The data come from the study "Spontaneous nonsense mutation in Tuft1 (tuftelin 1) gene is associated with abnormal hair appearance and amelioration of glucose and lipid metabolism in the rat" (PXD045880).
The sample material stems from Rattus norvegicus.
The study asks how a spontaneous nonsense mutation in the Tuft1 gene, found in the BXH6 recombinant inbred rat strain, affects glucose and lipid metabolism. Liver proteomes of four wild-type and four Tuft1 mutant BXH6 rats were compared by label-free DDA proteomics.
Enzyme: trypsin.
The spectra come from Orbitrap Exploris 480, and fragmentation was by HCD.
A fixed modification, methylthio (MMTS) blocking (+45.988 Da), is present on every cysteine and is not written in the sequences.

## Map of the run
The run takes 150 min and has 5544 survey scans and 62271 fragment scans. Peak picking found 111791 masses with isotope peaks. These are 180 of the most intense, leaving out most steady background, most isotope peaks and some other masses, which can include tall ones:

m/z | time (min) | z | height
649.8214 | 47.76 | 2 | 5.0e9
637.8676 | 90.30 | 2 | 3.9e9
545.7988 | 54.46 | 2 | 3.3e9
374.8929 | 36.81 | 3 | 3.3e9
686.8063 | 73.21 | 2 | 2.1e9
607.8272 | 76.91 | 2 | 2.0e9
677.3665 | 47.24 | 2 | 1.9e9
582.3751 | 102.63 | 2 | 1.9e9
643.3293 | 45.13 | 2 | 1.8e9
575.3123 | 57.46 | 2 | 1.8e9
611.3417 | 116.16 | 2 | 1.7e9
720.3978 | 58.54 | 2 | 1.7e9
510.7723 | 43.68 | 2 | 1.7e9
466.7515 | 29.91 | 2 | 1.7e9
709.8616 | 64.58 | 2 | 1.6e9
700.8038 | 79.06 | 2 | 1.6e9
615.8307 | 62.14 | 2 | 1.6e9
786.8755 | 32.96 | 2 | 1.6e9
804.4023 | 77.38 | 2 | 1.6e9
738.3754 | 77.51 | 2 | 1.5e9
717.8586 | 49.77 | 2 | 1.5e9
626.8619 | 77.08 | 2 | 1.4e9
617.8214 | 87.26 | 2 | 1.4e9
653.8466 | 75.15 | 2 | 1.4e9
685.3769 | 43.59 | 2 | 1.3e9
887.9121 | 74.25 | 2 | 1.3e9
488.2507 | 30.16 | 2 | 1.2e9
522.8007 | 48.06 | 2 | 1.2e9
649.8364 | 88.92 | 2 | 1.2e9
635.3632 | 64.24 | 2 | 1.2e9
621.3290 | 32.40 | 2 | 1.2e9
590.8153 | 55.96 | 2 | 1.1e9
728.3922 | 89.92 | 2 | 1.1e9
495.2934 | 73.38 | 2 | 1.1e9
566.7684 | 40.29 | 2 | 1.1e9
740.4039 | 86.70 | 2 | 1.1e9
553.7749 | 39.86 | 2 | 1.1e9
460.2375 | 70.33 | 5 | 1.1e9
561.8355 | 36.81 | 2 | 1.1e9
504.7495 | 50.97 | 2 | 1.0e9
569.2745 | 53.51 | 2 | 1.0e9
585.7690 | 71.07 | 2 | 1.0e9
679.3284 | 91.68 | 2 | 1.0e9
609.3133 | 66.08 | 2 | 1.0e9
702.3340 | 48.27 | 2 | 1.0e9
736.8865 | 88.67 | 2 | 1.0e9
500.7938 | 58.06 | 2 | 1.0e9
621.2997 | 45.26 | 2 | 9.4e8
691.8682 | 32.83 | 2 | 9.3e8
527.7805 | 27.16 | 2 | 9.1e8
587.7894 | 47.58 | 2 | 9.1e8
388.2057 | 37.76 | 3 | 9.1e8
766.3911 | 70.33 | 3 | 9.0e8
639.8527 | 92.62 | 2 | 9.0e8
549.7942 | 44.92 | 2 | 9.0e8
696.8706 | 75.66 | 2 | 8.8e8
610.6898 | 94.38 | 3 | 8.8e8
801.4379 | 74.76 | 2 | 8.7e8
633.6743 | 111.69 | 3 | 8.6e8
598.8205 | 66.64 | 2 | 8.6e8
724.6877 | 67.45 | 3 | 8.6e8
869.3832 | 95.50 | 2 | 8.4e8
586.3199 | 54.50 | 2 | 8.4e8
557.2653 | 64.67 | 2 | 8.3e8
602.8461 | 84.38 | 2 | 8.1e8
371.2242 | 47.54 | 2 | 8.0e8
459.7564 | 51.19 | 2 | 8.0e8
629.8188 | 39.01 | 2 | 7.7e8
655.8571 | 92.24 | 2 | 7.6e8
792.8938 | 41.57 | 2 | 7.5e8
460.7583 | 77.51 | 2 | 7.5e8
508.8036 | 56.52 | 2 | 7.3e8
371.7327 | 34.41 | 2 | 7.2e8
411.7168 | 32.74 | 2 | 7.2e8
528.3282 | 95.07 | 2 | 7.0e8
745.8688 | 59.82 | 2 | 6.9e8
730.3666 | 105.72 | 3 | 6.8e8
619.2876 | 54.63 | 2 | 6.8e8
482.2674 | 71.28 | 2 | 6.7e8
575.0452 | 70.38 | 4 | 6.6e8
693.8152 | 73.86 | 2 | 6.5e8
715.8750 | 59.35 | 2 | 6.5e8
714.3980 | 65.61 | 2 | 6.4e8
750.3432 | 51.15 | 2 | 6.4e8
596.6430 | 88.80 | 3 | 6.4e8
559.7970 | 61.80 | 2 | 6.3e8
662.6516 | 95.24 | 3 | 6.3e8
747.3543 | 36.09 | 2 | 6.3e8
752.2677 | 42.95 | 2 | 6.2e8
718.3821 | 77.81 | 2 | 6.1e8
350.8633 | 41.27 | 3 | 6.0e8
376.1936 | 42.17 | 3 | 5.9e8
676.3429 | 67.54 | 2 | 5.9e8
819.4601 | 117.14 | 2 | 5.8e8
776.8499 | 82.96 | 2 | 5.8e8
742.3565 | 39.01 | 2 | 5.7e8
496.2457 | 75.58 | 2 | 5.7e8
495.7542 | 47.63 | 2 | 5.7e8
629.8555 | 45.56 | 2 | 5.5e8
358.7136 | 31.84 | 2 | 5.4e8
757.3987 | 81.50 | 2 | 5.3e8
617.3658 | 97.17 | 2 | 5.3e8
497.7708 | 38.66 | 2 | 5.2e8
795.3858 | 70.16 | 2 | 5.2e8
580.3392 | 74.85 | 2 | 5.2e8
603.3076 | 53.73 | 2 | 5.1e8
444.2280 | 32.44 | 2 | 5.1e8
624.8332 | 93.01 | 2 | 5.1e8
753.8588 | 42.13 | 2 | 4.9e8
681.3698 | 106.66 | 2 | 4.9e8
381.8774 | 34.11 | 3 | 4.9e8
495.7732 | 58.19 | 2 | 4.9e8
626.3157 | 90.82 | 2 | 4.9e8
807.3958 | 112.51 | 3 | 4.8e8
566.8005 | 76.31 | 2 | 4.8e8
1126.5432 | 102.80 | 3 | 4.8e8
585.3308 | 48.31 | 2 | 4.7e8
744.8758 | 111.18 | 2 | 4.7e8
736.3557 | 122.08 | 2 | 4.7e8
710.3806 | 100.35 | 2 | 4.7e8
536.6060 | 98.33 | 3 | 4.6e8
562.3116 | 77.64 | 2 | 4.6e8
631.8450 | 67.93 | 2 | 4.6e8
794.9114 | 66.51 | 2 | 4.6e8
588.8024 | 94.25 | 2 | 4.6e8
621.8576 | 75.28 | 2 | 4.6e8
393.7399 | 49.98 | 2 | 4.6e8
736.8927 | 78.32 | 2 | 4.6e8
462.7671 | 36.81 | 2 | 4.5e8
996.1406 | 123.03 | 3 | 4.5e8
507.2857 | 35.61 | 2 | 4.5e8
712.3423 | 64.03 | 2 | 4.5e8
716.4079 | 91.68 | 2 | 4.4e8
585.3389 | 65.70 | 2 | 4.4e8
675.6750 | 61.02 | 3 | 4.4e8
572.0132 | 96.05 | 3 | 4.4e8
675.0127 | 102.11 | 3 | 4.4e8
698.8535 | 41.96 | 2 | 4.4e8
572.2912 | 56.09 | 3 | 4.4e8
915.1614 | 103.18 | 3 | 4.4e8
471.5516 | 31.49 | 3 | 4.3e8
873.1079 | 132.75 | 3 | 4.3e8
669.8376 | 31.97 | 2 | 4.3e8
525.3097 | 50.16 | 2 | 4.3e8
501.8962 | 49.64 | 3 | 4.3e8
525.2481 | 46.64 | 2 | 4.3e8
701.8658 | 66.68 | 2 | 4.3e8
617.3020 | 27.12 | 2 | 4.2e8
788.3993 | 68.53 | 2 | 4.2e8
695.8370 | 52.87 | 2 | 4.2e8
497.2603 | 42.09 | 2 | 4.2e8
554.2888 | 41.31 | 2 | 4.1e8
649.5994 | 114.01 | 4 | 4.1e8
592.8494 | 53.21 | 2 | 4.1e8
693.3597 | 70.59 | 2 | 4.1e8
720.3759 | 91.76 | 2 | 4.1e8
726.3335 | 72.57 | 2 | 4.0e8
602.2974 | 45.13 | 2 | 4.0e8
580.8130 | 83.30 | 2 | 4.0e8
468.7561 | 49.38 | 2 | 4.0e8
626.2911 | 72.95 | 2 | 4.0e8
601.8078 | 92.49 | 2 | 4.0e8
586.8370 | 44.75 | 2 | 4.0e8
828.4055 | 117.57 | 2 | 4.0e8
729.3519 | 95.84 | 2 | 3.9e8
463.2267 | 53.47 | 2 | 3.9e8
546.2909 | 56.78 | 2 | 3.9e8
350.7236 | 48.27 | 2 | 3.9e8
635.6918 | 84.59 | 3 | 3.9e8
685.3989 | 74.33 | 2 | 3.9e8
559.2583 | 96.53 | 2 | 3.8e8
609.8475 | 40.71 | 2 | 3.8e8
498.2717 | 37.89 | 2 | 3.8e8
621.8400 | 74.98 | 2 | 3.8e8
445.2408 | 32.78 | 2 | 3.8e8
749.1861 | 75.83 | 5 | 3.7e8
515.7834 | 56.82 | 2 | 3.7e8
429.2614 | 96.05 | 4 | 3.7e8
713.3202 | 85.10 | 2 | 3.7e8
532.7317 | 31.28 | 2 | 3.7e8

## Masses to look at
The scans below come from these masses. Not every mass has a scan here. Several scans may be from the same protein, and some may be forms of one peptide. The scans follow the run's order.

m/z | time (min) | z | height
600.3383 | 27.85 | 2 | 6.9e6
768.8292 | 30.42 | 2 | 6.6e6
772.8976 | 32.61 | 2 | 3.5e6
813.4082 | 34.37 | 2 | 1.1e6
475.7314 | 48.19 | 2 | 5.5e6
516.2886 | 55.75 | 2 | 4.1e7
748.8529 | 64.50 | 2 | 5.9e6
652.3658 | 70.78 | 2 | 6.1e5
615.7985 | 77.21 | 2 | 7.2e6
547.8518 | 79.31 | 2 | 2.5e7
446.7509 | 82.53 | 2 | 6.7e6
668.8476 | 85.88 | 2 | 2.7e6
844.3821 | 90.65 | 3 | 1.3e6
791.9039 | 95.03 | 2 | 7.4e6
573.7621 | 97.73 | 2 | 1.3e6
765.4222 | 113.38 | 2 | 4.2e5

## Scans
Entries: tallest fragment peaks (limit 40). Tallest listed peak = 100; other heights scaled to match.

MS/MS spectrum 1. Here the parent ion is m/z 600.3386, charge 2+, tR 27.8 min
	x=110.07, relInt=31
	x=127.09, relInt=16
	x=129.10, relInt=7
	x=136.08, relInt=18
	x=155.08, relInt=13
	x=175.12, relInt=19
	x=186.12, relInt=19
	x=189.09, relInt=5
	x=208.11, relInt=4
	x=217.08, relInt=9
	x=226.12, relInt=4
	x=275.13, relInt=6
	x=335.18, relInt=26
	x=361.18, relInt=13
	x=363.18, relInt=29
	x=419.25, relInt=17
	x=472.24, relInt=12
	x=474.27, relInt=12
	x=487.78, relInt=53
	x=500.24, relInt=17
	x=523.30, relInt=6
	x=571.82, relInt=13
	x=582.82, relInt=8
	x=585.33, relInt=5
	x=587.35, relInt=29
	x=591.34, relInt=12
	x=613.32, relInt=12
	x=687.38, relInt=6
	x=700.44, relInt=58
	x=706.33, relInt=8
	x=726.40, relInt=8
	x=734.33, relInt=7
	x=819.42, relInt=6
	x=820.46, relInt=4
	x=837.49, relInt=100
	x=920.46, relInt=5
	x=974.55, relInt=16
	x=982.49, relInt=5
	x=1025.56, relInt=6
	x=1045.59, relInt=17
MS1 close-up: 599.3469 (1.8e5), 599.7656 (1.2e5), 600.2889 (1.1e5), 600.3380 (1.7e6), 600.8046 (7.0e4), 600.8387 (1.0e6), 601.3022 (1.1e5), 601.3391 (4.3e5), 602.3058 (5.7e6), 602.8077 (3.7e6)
Explained peaks:
mz,ion
837.49,y7
700.44,y6
487.78,y8 2+
110.07,imm H
587.35,y5
363.18,b4
335.18,a4
175.12,y1
419.25,y7 2+
1045.59,y9
500.24,b5
974.55,y8
127.09,a2
571.82,y10 2+
361.18,y3
155.08,b2
591.34,precursor-H2O 2+
613.32,b6
472.24,a5
474.27,y4
726.40,b7
275.13,internal HH
1025.56,b10
523.30,y9 2+
585.33,a6
208.11,b3-H2O
820.46,y7-NH3
226.12,b3
Best match: GPAHHLLLGER, probability 99%
From: Nicotinate-nucleotide pyrophosphorylase [carboxylating] (Qprt, Q5I0M2)

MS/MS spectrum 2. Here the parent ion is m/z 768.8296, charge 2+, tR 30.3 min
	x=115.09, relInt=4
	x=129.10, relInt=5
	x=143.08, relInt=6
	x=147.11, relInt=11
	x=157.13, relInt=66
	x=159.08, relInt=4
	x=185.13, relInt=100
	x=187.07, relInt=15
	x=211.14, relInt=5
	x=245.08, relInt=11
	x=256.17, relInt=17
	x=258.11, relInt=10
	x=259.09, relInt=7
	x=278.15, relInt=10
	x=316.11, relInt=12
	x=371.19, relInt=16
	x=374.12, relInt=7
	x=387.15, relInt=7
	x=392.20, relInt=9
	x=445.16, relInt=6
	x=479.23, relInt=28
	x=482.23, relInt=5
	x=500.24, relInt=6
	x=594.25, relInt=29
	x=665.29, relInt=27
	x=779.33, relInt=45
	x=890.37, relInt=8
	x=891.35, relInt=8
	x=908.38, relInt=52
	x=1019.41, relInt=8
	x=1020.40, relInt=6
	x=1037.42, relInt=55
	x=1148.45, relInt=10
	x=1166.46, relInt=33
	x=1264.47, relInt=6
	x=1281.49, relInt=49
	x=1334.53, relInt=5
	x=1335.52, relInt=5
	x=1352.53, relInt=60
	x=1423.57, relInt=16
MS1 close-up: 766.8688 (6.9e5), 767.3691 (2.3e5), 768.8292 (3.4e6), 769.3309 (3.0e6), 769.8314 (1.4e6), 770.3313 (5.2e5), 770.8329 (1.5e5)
Explained peaks:
mz,ion
185.13,b2
157.13,a2
1352.53,y12
1037.42,y9
908.38,y8
1281.49,y11
779.33,y7
1166.46,y10
594.25,y5
479.23,y4
665.29,y6
256.17,b3
371.19,b4
1423.57,y13
187.07,internal AD
316.11,internal ADE
147.11,y1
245.08,internal DE
258.11,internal AAD
1148.45,y10-H2O
278.15,y2
392.20,y3
890.37,y8-H2O
891.35,y8-NH3
1019.41,y9-H2O
387.15,internal AADE
259.09,internal EE
374.12,internal DEE
500.24,b5
1020.40,y9-NH3
445.16,internal ADEE
143.08,internal AA
482.23,b5-H2O
129.10,y1-H2O
115.09,internal AA-CO
159.08,internal AD-CO
Best match: LAADEEENADSNMK, probability 99%
From: Transferrin receptor protein 1 (Tfrc, Q99376)

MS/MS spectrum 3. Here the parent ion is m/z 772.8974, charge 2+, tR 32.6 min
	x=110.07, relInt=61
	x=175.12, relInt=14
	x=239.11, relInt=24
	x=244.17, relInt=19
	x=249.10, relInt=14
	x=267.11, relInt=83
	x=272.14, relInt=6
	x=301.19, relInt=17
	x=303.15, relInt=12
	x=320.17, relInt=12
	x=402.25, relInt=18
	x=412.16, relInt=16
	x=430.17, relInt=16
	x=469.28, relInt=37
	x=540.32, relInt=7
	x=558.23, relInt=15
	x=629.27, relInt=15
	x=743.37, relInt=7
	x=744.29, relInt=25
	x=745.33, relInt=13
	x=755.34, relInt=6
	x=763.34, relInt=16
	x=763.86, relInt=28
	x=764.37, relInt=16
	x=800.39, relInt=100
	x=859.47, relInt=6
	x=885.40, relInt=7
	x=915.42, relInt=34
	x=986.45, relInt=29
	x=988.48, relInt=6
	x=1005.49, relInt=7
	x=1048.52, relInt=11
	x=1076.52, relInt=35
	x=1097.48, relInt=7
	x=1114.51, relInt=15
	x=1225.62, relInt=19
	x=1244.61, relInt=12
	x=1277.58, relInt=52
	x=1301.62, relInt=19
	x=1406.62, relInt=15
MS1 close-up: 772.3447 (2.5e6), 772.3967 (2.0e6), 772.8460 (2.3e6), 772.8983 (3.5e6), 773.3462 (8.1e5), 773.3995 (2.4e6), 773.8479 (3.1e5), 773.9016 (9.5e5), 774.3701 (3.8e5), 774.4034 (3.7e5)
Explained peaks:
mz,ion
469.28,y5
1076.52,b9
1225.62,y12
1301.62,b12
244.17,y2
301.19,y3
320.17,b2
303.15,b2-NH3
1244.61,b11
1048.52,a9
540.32,y6
1005.49,b8
Best match: YRPEAQPYAPAGPK, probability 90%
From: Tight junction protein ZO-1 (Tjp1, A0A0G2K2P5)

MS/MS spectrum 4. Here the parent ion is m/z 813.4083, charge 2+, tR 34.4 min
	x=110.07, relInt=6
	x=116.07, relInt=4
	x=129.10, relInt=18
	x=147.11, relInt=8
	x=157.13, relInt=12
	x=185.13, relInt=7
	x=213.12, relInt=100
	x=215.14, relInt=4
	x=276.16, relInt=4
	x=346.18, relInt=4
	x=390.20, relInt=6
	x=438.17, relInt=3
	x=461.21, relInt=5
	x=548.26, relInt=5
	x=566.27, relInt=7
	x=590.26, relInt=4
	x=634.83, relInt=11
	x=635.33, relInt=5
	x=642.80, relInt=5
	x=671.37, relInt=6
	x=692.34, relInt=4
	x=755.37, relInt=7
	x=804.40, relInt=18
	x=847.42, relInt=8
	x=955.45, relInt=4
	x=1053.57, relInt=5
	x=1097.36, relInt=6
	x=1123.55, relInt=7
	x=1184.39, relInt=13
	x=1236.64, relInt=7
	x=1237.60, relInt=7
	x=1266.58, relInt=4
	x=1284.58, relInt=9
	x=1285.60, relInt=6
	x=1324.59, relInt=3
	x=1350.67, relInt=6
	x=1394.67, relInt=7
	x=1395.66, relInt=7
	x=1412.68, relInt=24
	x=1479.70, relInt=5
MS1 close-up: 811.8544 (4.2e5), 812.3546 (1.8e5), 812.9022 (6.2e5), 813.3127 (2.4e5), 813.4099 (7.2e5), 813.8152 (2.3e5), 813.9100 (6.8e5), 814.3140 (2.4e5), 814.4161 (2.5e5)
Explained peaks:
mz,ion
129.10,y1-H2O
804.40,precursor-H2O 2+
634.83,y11 2+
147.11,y1
1123.55,b10
1350.67,b12
671.37,y6
390.20,y3
1053.57,y9
1479.70,b13
955.45,b8
276.16,y2
692.34,y12 2+
215.14,a2
Best match: ELDQSPREPALNEK, probability 99%
From: Na(+)/H(+) exchange regulatory cofactor NHE-RF3 (Pdzk1, Q9JJ40)

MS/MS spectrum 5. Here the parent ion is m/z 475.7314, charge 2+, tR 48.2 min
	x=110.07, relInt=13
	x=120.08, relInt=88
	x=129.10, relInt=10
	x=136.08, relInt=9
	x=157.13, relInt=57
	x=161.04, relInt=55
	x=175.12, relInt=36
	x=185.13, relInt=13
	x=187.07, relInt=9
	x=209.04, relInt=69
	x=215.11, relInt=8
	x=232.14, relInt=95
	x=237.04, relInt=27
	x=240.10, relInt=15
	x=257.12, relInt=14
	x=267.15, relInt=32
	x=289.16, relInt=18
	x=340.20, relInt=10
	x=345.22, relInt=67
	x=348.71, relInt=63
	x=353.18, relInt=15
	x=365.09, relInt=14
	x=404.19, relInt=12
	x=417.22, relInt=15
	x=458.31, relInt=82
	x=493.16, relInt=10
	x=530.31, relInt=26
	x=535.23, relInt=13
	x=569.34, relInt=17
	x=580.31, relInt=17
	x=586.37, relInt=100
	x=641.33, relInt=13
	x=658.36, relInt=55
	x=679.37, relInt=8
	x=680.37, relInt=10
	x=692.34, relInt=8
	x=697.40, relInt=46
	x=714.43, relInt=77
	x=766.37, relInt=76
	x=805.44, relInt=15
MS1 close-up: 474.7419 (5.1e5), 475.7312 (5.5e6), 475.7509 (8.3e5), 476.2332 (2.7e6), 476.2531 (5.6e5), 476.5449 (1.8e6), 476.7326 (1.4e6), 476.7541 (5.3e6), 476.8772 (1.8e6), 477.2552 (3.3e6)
Explained peaks:
mz,ion
586.37,y5
232.14,y2
458.31,y4
714.43,y6
209.04,a2
345.22,y3
697.40,y6-NH3
175.12,y1
237.04,b2
569.34,y5-NH3
365.09,b3
257.12,internal QQ
493.16,b4
215.11,y2-NH3
Best match: SCQQLIGR, probability 98%
From: Aldehyde oxidase 3 (Aox3, Q5QE80) (or a close relative)

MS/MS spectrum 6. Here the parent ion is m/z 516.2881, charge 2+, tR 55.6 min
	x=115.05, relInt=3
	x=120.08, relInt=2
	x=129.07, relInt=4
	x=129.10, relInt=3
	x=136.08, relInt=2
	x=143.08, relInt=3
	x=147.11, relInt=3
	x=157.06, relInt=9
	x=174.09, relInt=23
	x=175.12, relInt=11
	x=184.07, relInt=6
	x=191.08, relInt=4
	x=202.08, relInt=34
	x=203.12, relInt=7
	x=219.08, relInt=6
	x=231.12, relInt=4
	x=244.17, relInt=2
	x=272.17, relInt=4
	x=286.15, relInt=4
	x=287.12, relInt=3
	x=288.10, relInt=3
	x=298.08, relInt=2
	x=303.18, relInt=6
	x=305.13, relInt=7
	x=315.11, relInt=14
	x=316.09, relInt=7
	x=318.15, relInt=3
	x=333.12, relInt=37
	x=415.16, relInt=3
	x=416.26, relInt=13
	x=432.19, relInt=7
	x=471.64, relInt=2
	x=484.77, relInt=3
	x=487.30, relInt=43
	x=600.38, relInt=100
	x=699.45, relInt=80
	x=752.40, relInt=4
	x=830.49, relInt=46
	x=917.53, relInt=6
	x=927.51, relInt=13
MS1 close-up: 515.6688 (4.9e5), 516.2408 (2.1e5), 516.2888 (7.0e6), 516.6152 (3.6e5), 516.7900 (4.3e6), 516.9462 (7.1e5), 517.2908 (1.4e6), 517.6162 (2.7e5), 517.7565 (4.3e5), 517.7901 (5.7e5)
Explained peaks:
mz,ion
600.38,y5
699.45,y6
830.49,y7
487.30,y4
333.12,b3
202.08,b2
174.09,a2
315.11,b3-H2O
416.26,y3
175.12,y1
316.09,b3-NH3
203.12,internal MV-CO
432.19,b4
305.13,a3
219.08,internal SM
917.53,y8
303.18,y2
184.07,b2-H2O
191.08,internal SM-CO
286.15,y2-NH3
231.12,internal MV
318.15,internal SMV
415.16,b4-NH3
Best match: NSMVLALQR, probability 99%
From: Glutathione S-transferase theta-2 (Gstt2, P30713)

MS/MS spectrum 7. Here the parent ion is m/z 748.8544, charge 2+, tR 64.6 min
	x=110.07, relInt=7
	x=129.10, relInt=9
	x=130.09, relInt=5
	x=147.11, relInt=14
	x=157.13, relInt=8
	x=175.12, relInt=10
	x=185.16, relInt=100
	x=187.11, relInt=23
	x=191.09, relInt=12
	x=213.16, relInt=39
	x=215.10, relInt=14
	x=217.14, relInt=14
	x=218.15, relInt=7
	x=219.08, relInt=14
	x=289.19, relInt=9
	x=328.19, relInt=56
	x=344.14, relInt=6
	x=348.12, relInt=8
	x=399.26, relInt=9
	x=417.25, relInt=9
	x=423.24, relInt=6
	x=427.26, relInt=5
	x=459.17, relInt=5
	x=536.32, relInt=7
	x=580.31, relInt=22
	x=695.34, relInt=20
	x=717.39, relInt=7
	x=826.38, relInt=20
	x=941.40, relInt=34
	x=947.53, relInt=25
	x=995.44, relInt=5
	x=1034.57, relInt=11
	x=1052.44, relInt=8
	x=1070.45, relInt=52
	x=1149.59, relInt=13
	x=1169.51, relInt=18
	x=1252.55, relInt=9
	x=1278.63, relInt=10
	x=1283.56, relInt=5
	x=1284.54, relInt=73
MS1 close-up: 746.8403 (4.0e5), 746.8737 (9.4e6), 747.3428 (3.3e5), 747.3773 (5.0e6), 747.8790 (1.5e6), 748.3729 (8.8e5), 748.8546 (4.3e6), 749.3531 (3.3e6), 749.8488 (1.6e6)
Explained peaks:
mz,ion
947.53,y8
219.08,b2
1149.59,y10
191.09,a2
1034.57,y9
1278.63,y11
175.12,y1
348.12,b3
536.32,y4
423.24,y3
Best match: M[+15.9949]AEDSPNTVLTFR, probability 99%
From: Aldehyde oxidase 3 (Aox3, Q5QE80)

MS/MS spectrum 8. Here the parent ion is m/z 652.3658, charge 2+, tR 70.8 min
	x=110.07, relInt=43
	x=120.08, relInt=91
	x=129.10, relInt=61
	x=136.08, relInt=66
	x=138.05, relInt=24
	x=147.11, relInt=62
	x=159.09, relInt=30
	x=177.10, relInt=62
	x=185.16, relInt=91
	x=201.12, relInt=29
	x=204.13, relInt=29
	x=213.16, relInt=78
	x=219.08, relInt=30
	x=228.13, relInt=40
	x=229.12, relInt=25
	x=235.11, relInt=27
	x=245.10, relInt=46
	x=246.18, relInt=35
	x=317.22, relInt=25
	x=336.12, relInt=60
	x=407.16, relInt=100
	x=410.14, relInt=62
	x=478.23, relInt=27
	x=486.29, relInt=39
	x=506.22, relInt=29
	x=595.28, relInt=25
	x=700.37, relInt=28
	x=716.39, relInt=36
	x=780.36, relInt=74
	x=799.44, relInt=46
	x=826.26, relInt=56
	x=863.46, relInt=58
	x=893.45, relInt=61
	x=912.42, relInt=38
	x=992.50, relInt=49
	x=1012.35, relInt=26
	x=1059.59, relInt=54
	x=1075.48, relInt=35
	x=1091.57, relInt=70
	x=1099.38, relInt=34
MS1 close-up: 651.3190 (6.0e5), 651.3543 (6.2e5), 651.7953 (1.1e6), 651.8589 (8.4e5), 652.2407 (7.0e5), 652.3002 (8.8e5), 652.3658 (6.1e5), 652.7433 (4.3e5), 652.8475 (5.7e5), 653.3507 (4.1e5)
Explained peaks:
mz,ion
185.16,a2
120.08,imm F
213.16,b2
1091.57,y10
147.11,y1
129.10,y1-H2O
863.46,y8
992.50,y9
716.39,y7
201.12,y2-NH3
Best match: IVVEFSSPNIAK, probability 90%
From: Probable arginine--tRNA ligase, mitochondrial (Rars2, B0BNA3)

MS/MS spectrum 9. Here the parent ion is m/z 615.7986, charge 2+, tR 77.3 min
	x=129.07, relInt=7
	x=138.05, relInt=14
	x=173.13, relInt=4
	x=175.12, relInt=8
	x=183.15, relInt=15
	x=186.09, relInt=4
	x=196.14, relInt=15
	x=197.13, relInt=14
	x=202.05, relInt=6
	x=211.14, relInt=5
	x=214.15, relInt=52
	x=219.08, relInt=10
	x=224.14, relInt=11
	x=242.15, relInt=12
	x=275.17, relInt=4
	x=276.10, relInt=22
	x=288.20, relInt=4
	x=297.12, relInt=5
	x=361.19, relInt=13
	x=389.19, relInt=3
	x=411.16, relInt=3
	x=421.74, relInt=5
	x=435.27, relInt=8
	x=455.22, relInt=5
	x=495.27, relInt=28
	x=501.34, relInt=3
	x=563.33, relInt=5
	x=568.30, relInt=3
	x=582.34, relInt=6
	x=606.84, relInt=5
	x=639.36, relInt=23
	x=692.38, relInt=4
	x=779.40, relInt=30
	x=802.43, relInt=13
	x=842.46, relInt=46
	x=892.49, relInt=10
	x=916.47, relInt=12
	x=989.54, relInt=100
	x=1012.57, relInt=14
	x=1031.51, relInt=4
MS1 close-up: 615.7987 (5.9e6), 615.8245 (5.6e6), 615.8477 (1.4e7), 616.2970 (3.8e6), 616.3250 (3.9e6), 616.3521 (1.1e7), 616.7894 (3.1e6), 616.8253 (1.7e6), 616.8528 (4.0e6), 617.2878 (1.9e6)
Explained peaks:
mz,ion
639.36,y5
802.43,y6
916.47,y7
175.12,y1
435.27,y3
582.34,y4
297.12,b3-H2O
288.20,y2
411.16,b4-H2O
Best match: EGQNYGFFLR, probability 90%
From: Na(+)/H(+) exchange regulatory cofactor NHE-RF3 (Pdzk1, Q9JJ40)
Probable second peptide in the scan: AM[+15.9949]GLPEDLIQK (2+, m/z 615.82): b2 219.08, y2 275.17, b3 276.10, b4 389.19, y4 501.34, y7 842.46, y9 1012.57

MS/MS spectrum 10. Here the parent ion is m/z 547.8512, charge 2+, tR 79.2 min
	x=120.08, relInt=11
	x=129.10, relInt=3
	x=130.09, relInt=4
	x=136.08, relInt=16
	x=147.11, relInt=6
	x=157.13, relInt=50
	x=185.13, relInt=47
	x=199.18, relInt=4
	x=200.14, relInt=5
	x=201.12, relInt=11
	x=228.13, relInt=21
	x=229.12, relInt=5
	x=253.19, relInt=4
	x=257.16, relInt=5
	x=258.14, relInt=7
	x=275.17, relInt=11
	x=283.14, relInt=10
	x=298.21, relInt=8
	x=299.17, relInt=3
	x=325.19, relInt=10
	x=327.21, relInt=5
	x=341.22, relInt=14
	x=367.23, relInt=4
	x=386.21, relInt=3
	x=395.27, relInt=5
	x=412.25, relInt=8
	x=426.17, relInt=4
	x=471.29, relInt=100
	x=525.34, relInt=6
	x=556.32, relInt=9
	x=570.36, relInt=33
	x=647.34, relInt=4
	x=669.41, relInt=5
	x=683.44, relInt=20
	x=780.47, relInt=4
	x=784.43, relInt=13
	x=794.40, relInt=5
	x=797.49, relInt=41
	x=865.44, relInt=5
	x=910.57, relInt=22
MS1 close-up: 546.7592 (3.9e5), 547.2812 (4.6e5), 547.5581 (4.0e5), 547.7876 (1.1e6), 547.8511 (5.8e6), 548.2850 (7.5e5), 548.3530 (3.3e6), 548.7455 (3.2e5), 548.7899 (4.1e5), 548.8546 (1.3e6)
Explained peaks:
mz,ion
471.29,y4
157.13,a2
185.13,b2
797.49,y7
570.36,y5
910.57,y8
228.13,internal LN
683.44,y6
341.22,internal LLN
275.17,y2
325.19,internal PVQ
412.25,b4
298.21,b3
258.14,y2-NH3
525.34,b5
147.11,y1
200.14,internal LN-CO
257.16,y2-H2O
327.21,internal NLV
130.09,y1-NH3
129.10,y1-H2O
Best match: ALLNLVPVQK, probability 99%
From: Band 3 anion transport protein (Slc4a1, P23562)
Probable second peptide in the scan: YFDLGLPNR (2+, m/z 547.78): y3 386.21, b3 426.17, y5 556.32, y6 669.41, y7 784.43

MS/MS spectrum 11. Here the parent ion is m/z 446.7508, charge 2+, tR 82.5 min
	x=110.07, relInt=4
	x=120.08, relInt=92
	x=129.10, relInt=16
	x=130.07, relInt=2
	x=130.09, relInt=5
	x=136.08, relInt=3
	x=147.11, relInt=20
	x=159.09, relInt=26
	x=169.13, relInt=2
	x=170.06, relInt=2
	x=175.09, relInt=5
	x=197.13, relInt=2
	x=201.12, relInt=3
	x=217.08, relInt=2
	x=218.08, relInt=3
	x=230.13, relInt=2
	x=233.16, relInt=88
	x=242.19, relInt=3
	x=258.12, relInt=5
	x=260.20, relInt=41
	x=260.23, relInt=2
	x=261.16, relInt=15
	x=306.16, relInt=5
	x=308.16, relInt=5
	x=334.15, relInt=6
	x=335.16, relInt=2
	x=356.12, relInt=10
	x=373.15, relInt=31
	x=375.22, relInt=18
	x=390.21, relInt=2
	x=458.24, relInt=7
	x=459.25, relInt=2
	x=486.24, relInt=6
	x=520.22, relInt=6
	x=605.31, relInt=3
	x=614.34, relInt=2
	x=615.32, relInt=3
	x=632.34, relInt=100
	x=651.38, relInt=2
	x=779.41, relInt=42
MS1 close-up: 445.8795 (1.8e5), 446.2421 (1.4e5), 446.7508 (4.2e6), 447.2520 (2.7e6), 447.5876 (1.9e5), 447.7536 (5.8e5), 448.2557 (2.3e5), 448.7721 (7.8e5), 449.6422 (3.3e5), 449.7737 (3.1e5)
Explained peaks:
mz,ion
632.34,y5
120.08,imm F
233.16,a2
779.41,y6
260.20,y2
373.15,internal WAD
159.09,imm W
147.11,y1
375.22,y3
129.10,y1-H2O
261.16,b2
520.22,internal FWAD
486.24,internal WADL
334.15,internal FW
306.16,internal FW-CO
130.09,y1-NH3
308.16,y5-NH3 2+
258.12,internal WA
242.19,y2-H2O
390.21,y6 2+
230.13,internal WA-CO
Best match: LFWADLK, probability 90%
From: Transferrin receptor protein 1 (Tfrc, Q99376)

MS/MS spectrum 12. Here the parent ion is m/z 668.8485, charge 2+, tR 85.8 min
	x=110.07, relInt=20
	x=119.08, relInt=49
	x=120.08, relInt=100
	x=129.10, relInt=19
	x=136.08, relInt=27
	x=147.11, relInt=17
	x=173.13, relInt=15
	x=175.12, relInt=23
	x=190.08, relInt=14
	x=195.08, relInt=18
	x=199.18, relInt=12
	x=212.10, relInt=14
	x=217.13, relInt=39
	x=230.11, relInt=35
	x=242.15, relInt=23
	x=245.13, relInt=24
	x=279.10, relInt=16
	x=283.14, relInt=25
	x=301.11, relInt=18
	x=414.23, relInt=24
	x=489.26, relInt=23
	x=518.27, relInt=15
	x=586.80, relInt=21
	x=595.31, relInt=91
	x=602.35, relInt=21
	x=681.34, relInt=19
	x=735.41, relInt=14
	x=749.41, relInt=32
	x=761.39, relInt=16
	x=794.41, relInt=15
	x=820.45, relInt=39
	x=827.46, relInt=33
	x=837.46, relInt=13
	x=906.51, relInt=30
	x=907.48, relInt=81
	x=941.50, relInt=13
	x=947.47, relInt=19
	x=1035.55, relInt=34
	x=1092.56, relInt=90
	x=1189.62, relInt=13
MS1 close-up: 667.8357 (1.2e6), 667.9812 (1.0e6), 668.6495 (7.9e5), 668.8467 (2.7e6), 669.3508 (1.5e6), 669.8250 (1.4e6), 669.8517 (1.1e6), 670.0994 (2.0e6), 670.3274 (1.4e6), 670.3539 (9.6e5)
Explained peaks:
mz,ion
120.08,imm F
595.31,y10 2+
1092.56,y9
907.48,y7
217.13,a2
820.45,y6
1035.55,y8
749.41,y5
283.14,internal PGQ
245.13,b2
175.12,y1
489.26,y3
586.80,y10-NH3 2+
602.35,y4
518.27,y8 2+
1189.62,y10
Best match: FPGQSAFLWQR, probability 99%
From: Torsin-1A-interacting protein 2 (Tor1aip2, Q6P752)

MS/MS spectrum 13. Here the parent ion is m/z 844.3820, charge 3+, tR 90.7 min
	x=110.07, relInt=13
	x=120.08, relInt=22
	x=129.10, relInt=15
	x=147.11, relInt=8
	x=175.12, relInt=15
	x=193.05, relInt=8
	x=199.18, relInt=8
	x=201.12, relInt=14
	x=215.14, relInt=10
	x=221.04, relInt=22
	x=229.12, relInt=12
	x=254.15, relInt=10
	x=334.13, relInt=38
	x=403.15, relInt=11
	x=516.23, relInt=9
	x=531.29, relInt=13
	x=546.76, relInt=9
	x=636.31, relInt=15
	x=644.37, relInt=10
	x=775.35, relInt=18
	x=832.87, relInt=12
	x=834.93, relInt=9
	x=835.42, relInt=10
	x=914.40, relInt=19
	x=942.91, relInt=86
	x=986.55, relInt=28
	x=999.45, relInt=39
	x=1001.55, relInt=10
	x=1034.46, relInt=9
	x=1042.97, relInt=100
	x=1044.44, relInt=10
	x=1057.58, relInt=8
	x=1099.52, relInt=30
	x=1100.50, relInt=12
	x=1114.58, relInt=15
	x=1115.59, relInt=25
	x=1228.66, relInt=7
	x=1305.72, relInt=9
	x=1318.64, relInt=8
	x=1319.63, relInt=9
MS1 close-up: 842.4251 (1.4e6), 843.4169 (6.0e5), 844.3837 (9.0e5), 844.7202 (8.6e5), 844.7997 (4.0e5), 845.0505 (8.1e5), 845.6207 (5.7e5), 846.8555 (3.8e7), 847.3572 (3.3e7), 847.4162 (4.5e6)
Explained peaks:
mz,ion
1042.97,y18 2+
942.91,y16 2+
999.45,y17 2+
334.13,b3
120.08,imm F
221.04,b2
914.40,y15 2+
775.35,y13 2+
636.31,y5
175.12,y1
201.12,internal IS
229.12,internal VE
832.87,y14 2+
1034.46,y18-NH3 2+
546.76,y9 2+
516.23,b5-H2O
193.05,a2
Best match: ACLISLGYDVENDRQGDAEFNR, probability 99%
From: Alpha-actinin-4 (Actn4, Q9QXQ0)

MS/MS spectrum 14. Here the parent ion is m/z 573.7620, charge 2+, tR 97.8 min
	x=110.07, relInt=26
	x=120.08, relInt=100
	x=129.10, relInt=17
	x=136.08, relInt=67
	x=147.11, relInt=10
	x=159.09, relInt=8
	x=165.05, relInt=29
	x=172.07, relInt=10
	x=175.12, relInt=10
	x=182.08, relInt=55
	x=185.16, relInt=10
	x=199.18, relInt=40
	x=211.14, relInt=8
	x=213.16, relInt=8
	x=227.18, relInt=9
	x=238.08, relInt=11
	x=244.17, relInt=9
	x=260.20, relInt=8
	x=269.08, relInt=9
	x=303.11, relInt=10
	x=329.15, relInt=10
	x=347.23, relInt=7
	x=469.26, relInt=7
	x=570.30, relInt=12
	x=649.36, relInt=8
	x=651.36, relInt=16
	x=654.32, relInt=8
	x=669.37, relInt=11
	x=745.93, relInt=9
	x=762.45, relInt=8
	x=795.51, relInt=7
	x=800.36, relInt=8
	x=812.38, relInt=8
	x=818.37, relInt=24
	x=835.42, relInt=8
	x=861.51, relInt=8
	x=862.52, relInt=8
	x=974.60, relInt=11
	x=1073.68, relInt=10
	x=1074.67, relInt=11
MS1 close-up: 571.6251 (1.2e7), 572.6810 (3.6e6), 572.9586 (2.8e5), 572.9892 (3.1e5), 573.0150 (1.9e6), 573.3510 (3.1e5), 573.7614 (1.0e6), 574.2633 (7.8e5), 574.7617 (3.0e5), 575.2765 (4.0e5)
Explained peaks:
mz,ion
120.08,imm F
136.08,imm Y
182.08,y1
110.07,imm H
818.37,b7
651.36,b6-H2O
570.30,b5
669.37,b6
329.15,y2
800.36,b7-H2O
469.26,b4
Best match: AFLHTVCFY, probability 99%
From: RNA polymerase II subunit A C-terminal domain phosphatase SSU72 (Ssu72, Q4KLK9)

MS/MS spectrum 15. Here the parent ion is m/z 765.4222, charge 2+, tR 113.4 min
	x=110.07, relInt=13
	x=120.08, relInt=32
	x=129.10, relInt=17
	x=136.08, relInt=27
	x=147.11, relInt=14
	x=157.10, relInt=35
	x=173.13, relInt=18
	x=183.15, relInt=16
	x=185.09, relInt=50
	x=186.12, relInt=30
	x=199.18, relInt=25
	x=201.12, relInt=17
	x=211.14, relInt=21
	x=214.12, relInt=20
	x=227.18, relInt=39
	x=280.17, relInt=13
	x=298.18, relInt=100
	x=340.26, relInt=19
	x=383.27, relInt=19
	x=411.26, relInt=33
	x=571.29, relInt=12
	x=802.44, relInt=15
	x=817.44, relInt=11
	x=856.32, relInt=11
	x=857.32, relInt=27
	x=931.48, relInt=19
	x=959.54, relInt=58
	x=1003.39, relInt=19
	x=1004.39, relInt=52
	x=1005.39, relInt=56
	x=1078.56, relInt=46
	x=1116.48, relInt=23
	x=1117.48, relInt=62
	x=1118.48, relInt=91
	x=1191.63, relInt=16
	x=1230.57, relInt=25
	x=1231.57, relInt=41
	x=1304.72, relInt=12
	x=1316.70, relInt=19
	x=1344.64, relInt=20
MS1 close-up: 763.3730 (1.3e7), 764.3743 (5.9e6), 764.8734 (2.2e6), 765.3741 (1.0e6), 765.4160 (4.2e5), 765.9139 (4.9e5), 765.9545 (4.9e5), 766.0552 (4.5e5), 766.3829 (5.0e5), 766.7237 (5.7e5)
Explained peaks:
mz,ion
959.54,y9
186.12,a2
214.12,b2
1316.70,y13
129.10,y1-H2O
147.11,y1
571.29,b6
Best match: NVSGNVPLAVCGLLK, probability 60%; or PSILSASELKELDK, probability 10%
From: PDZ domain-containing protein MAGIX (Magix, Q6AYQ0), if the peptide is right

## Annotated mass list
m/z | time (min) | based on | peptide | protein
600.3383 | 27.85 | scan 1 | GPAHHLLLGER | Qprt
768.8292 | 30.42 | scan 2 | LAADEEENADSNMK | Tfrc
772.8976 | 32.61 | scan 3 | YRPEAQPYAPAGPK | Tjp1
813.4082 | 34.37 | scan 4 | ELDQSPREPALNEK | Pdzk1
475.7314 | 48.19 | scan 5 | SCQQLIGR | Aox3 (or a close relative)
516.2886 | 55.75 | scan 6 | NSMVLALQR | Gstt2
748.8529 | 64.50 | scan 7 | M[+15.9949]AEDSPNTVLTFR | Aox3
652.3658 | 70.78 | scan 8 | IVVEFSSPNIAK | Rars2
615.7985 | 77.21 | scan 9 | EGQNYGFFLR | Pdzk1
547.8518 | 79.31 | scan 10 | ALLNLVPVQK | Slc4a1
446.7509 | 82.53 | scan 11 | LFWADLK | Tfrc
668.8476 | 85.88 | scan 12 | FPGQSAFLWQR | Tor1aip2
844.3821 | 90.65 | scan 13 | ACLISLGYDVENDRQGDAEFNR | Actn4
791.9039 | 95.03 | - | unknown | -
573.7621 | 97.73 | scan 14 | AFLHTVCFY | Ssu72
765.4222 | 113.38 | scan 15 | NVSGNVPLAVCGLLK (uncertain) | Magix, if the peptide is right

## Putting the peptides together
- Scans 2 and 11: 2 peptides of Transferrin receptor protein 1 (Tfrc, Q99376). These scans cover residues 40-53 and 124-130 of its 761 residues.
- Scans 4 and 9: 2 peptides of Na(+)/H(+) exchange regulatory cofactor NHE-RF3 (Pdzk1, Q9JJ40). These scans cover residues 16-25 and 104-117 of its 523 residues.
- Scans 5 and 7: 2 peptides of Aldehyde oxidase 3 (Aox3, Q5QE80). These scans cover residues 225-237 and 475-482 of its 1334 residues. 1 of the peptides could also come from a close relative.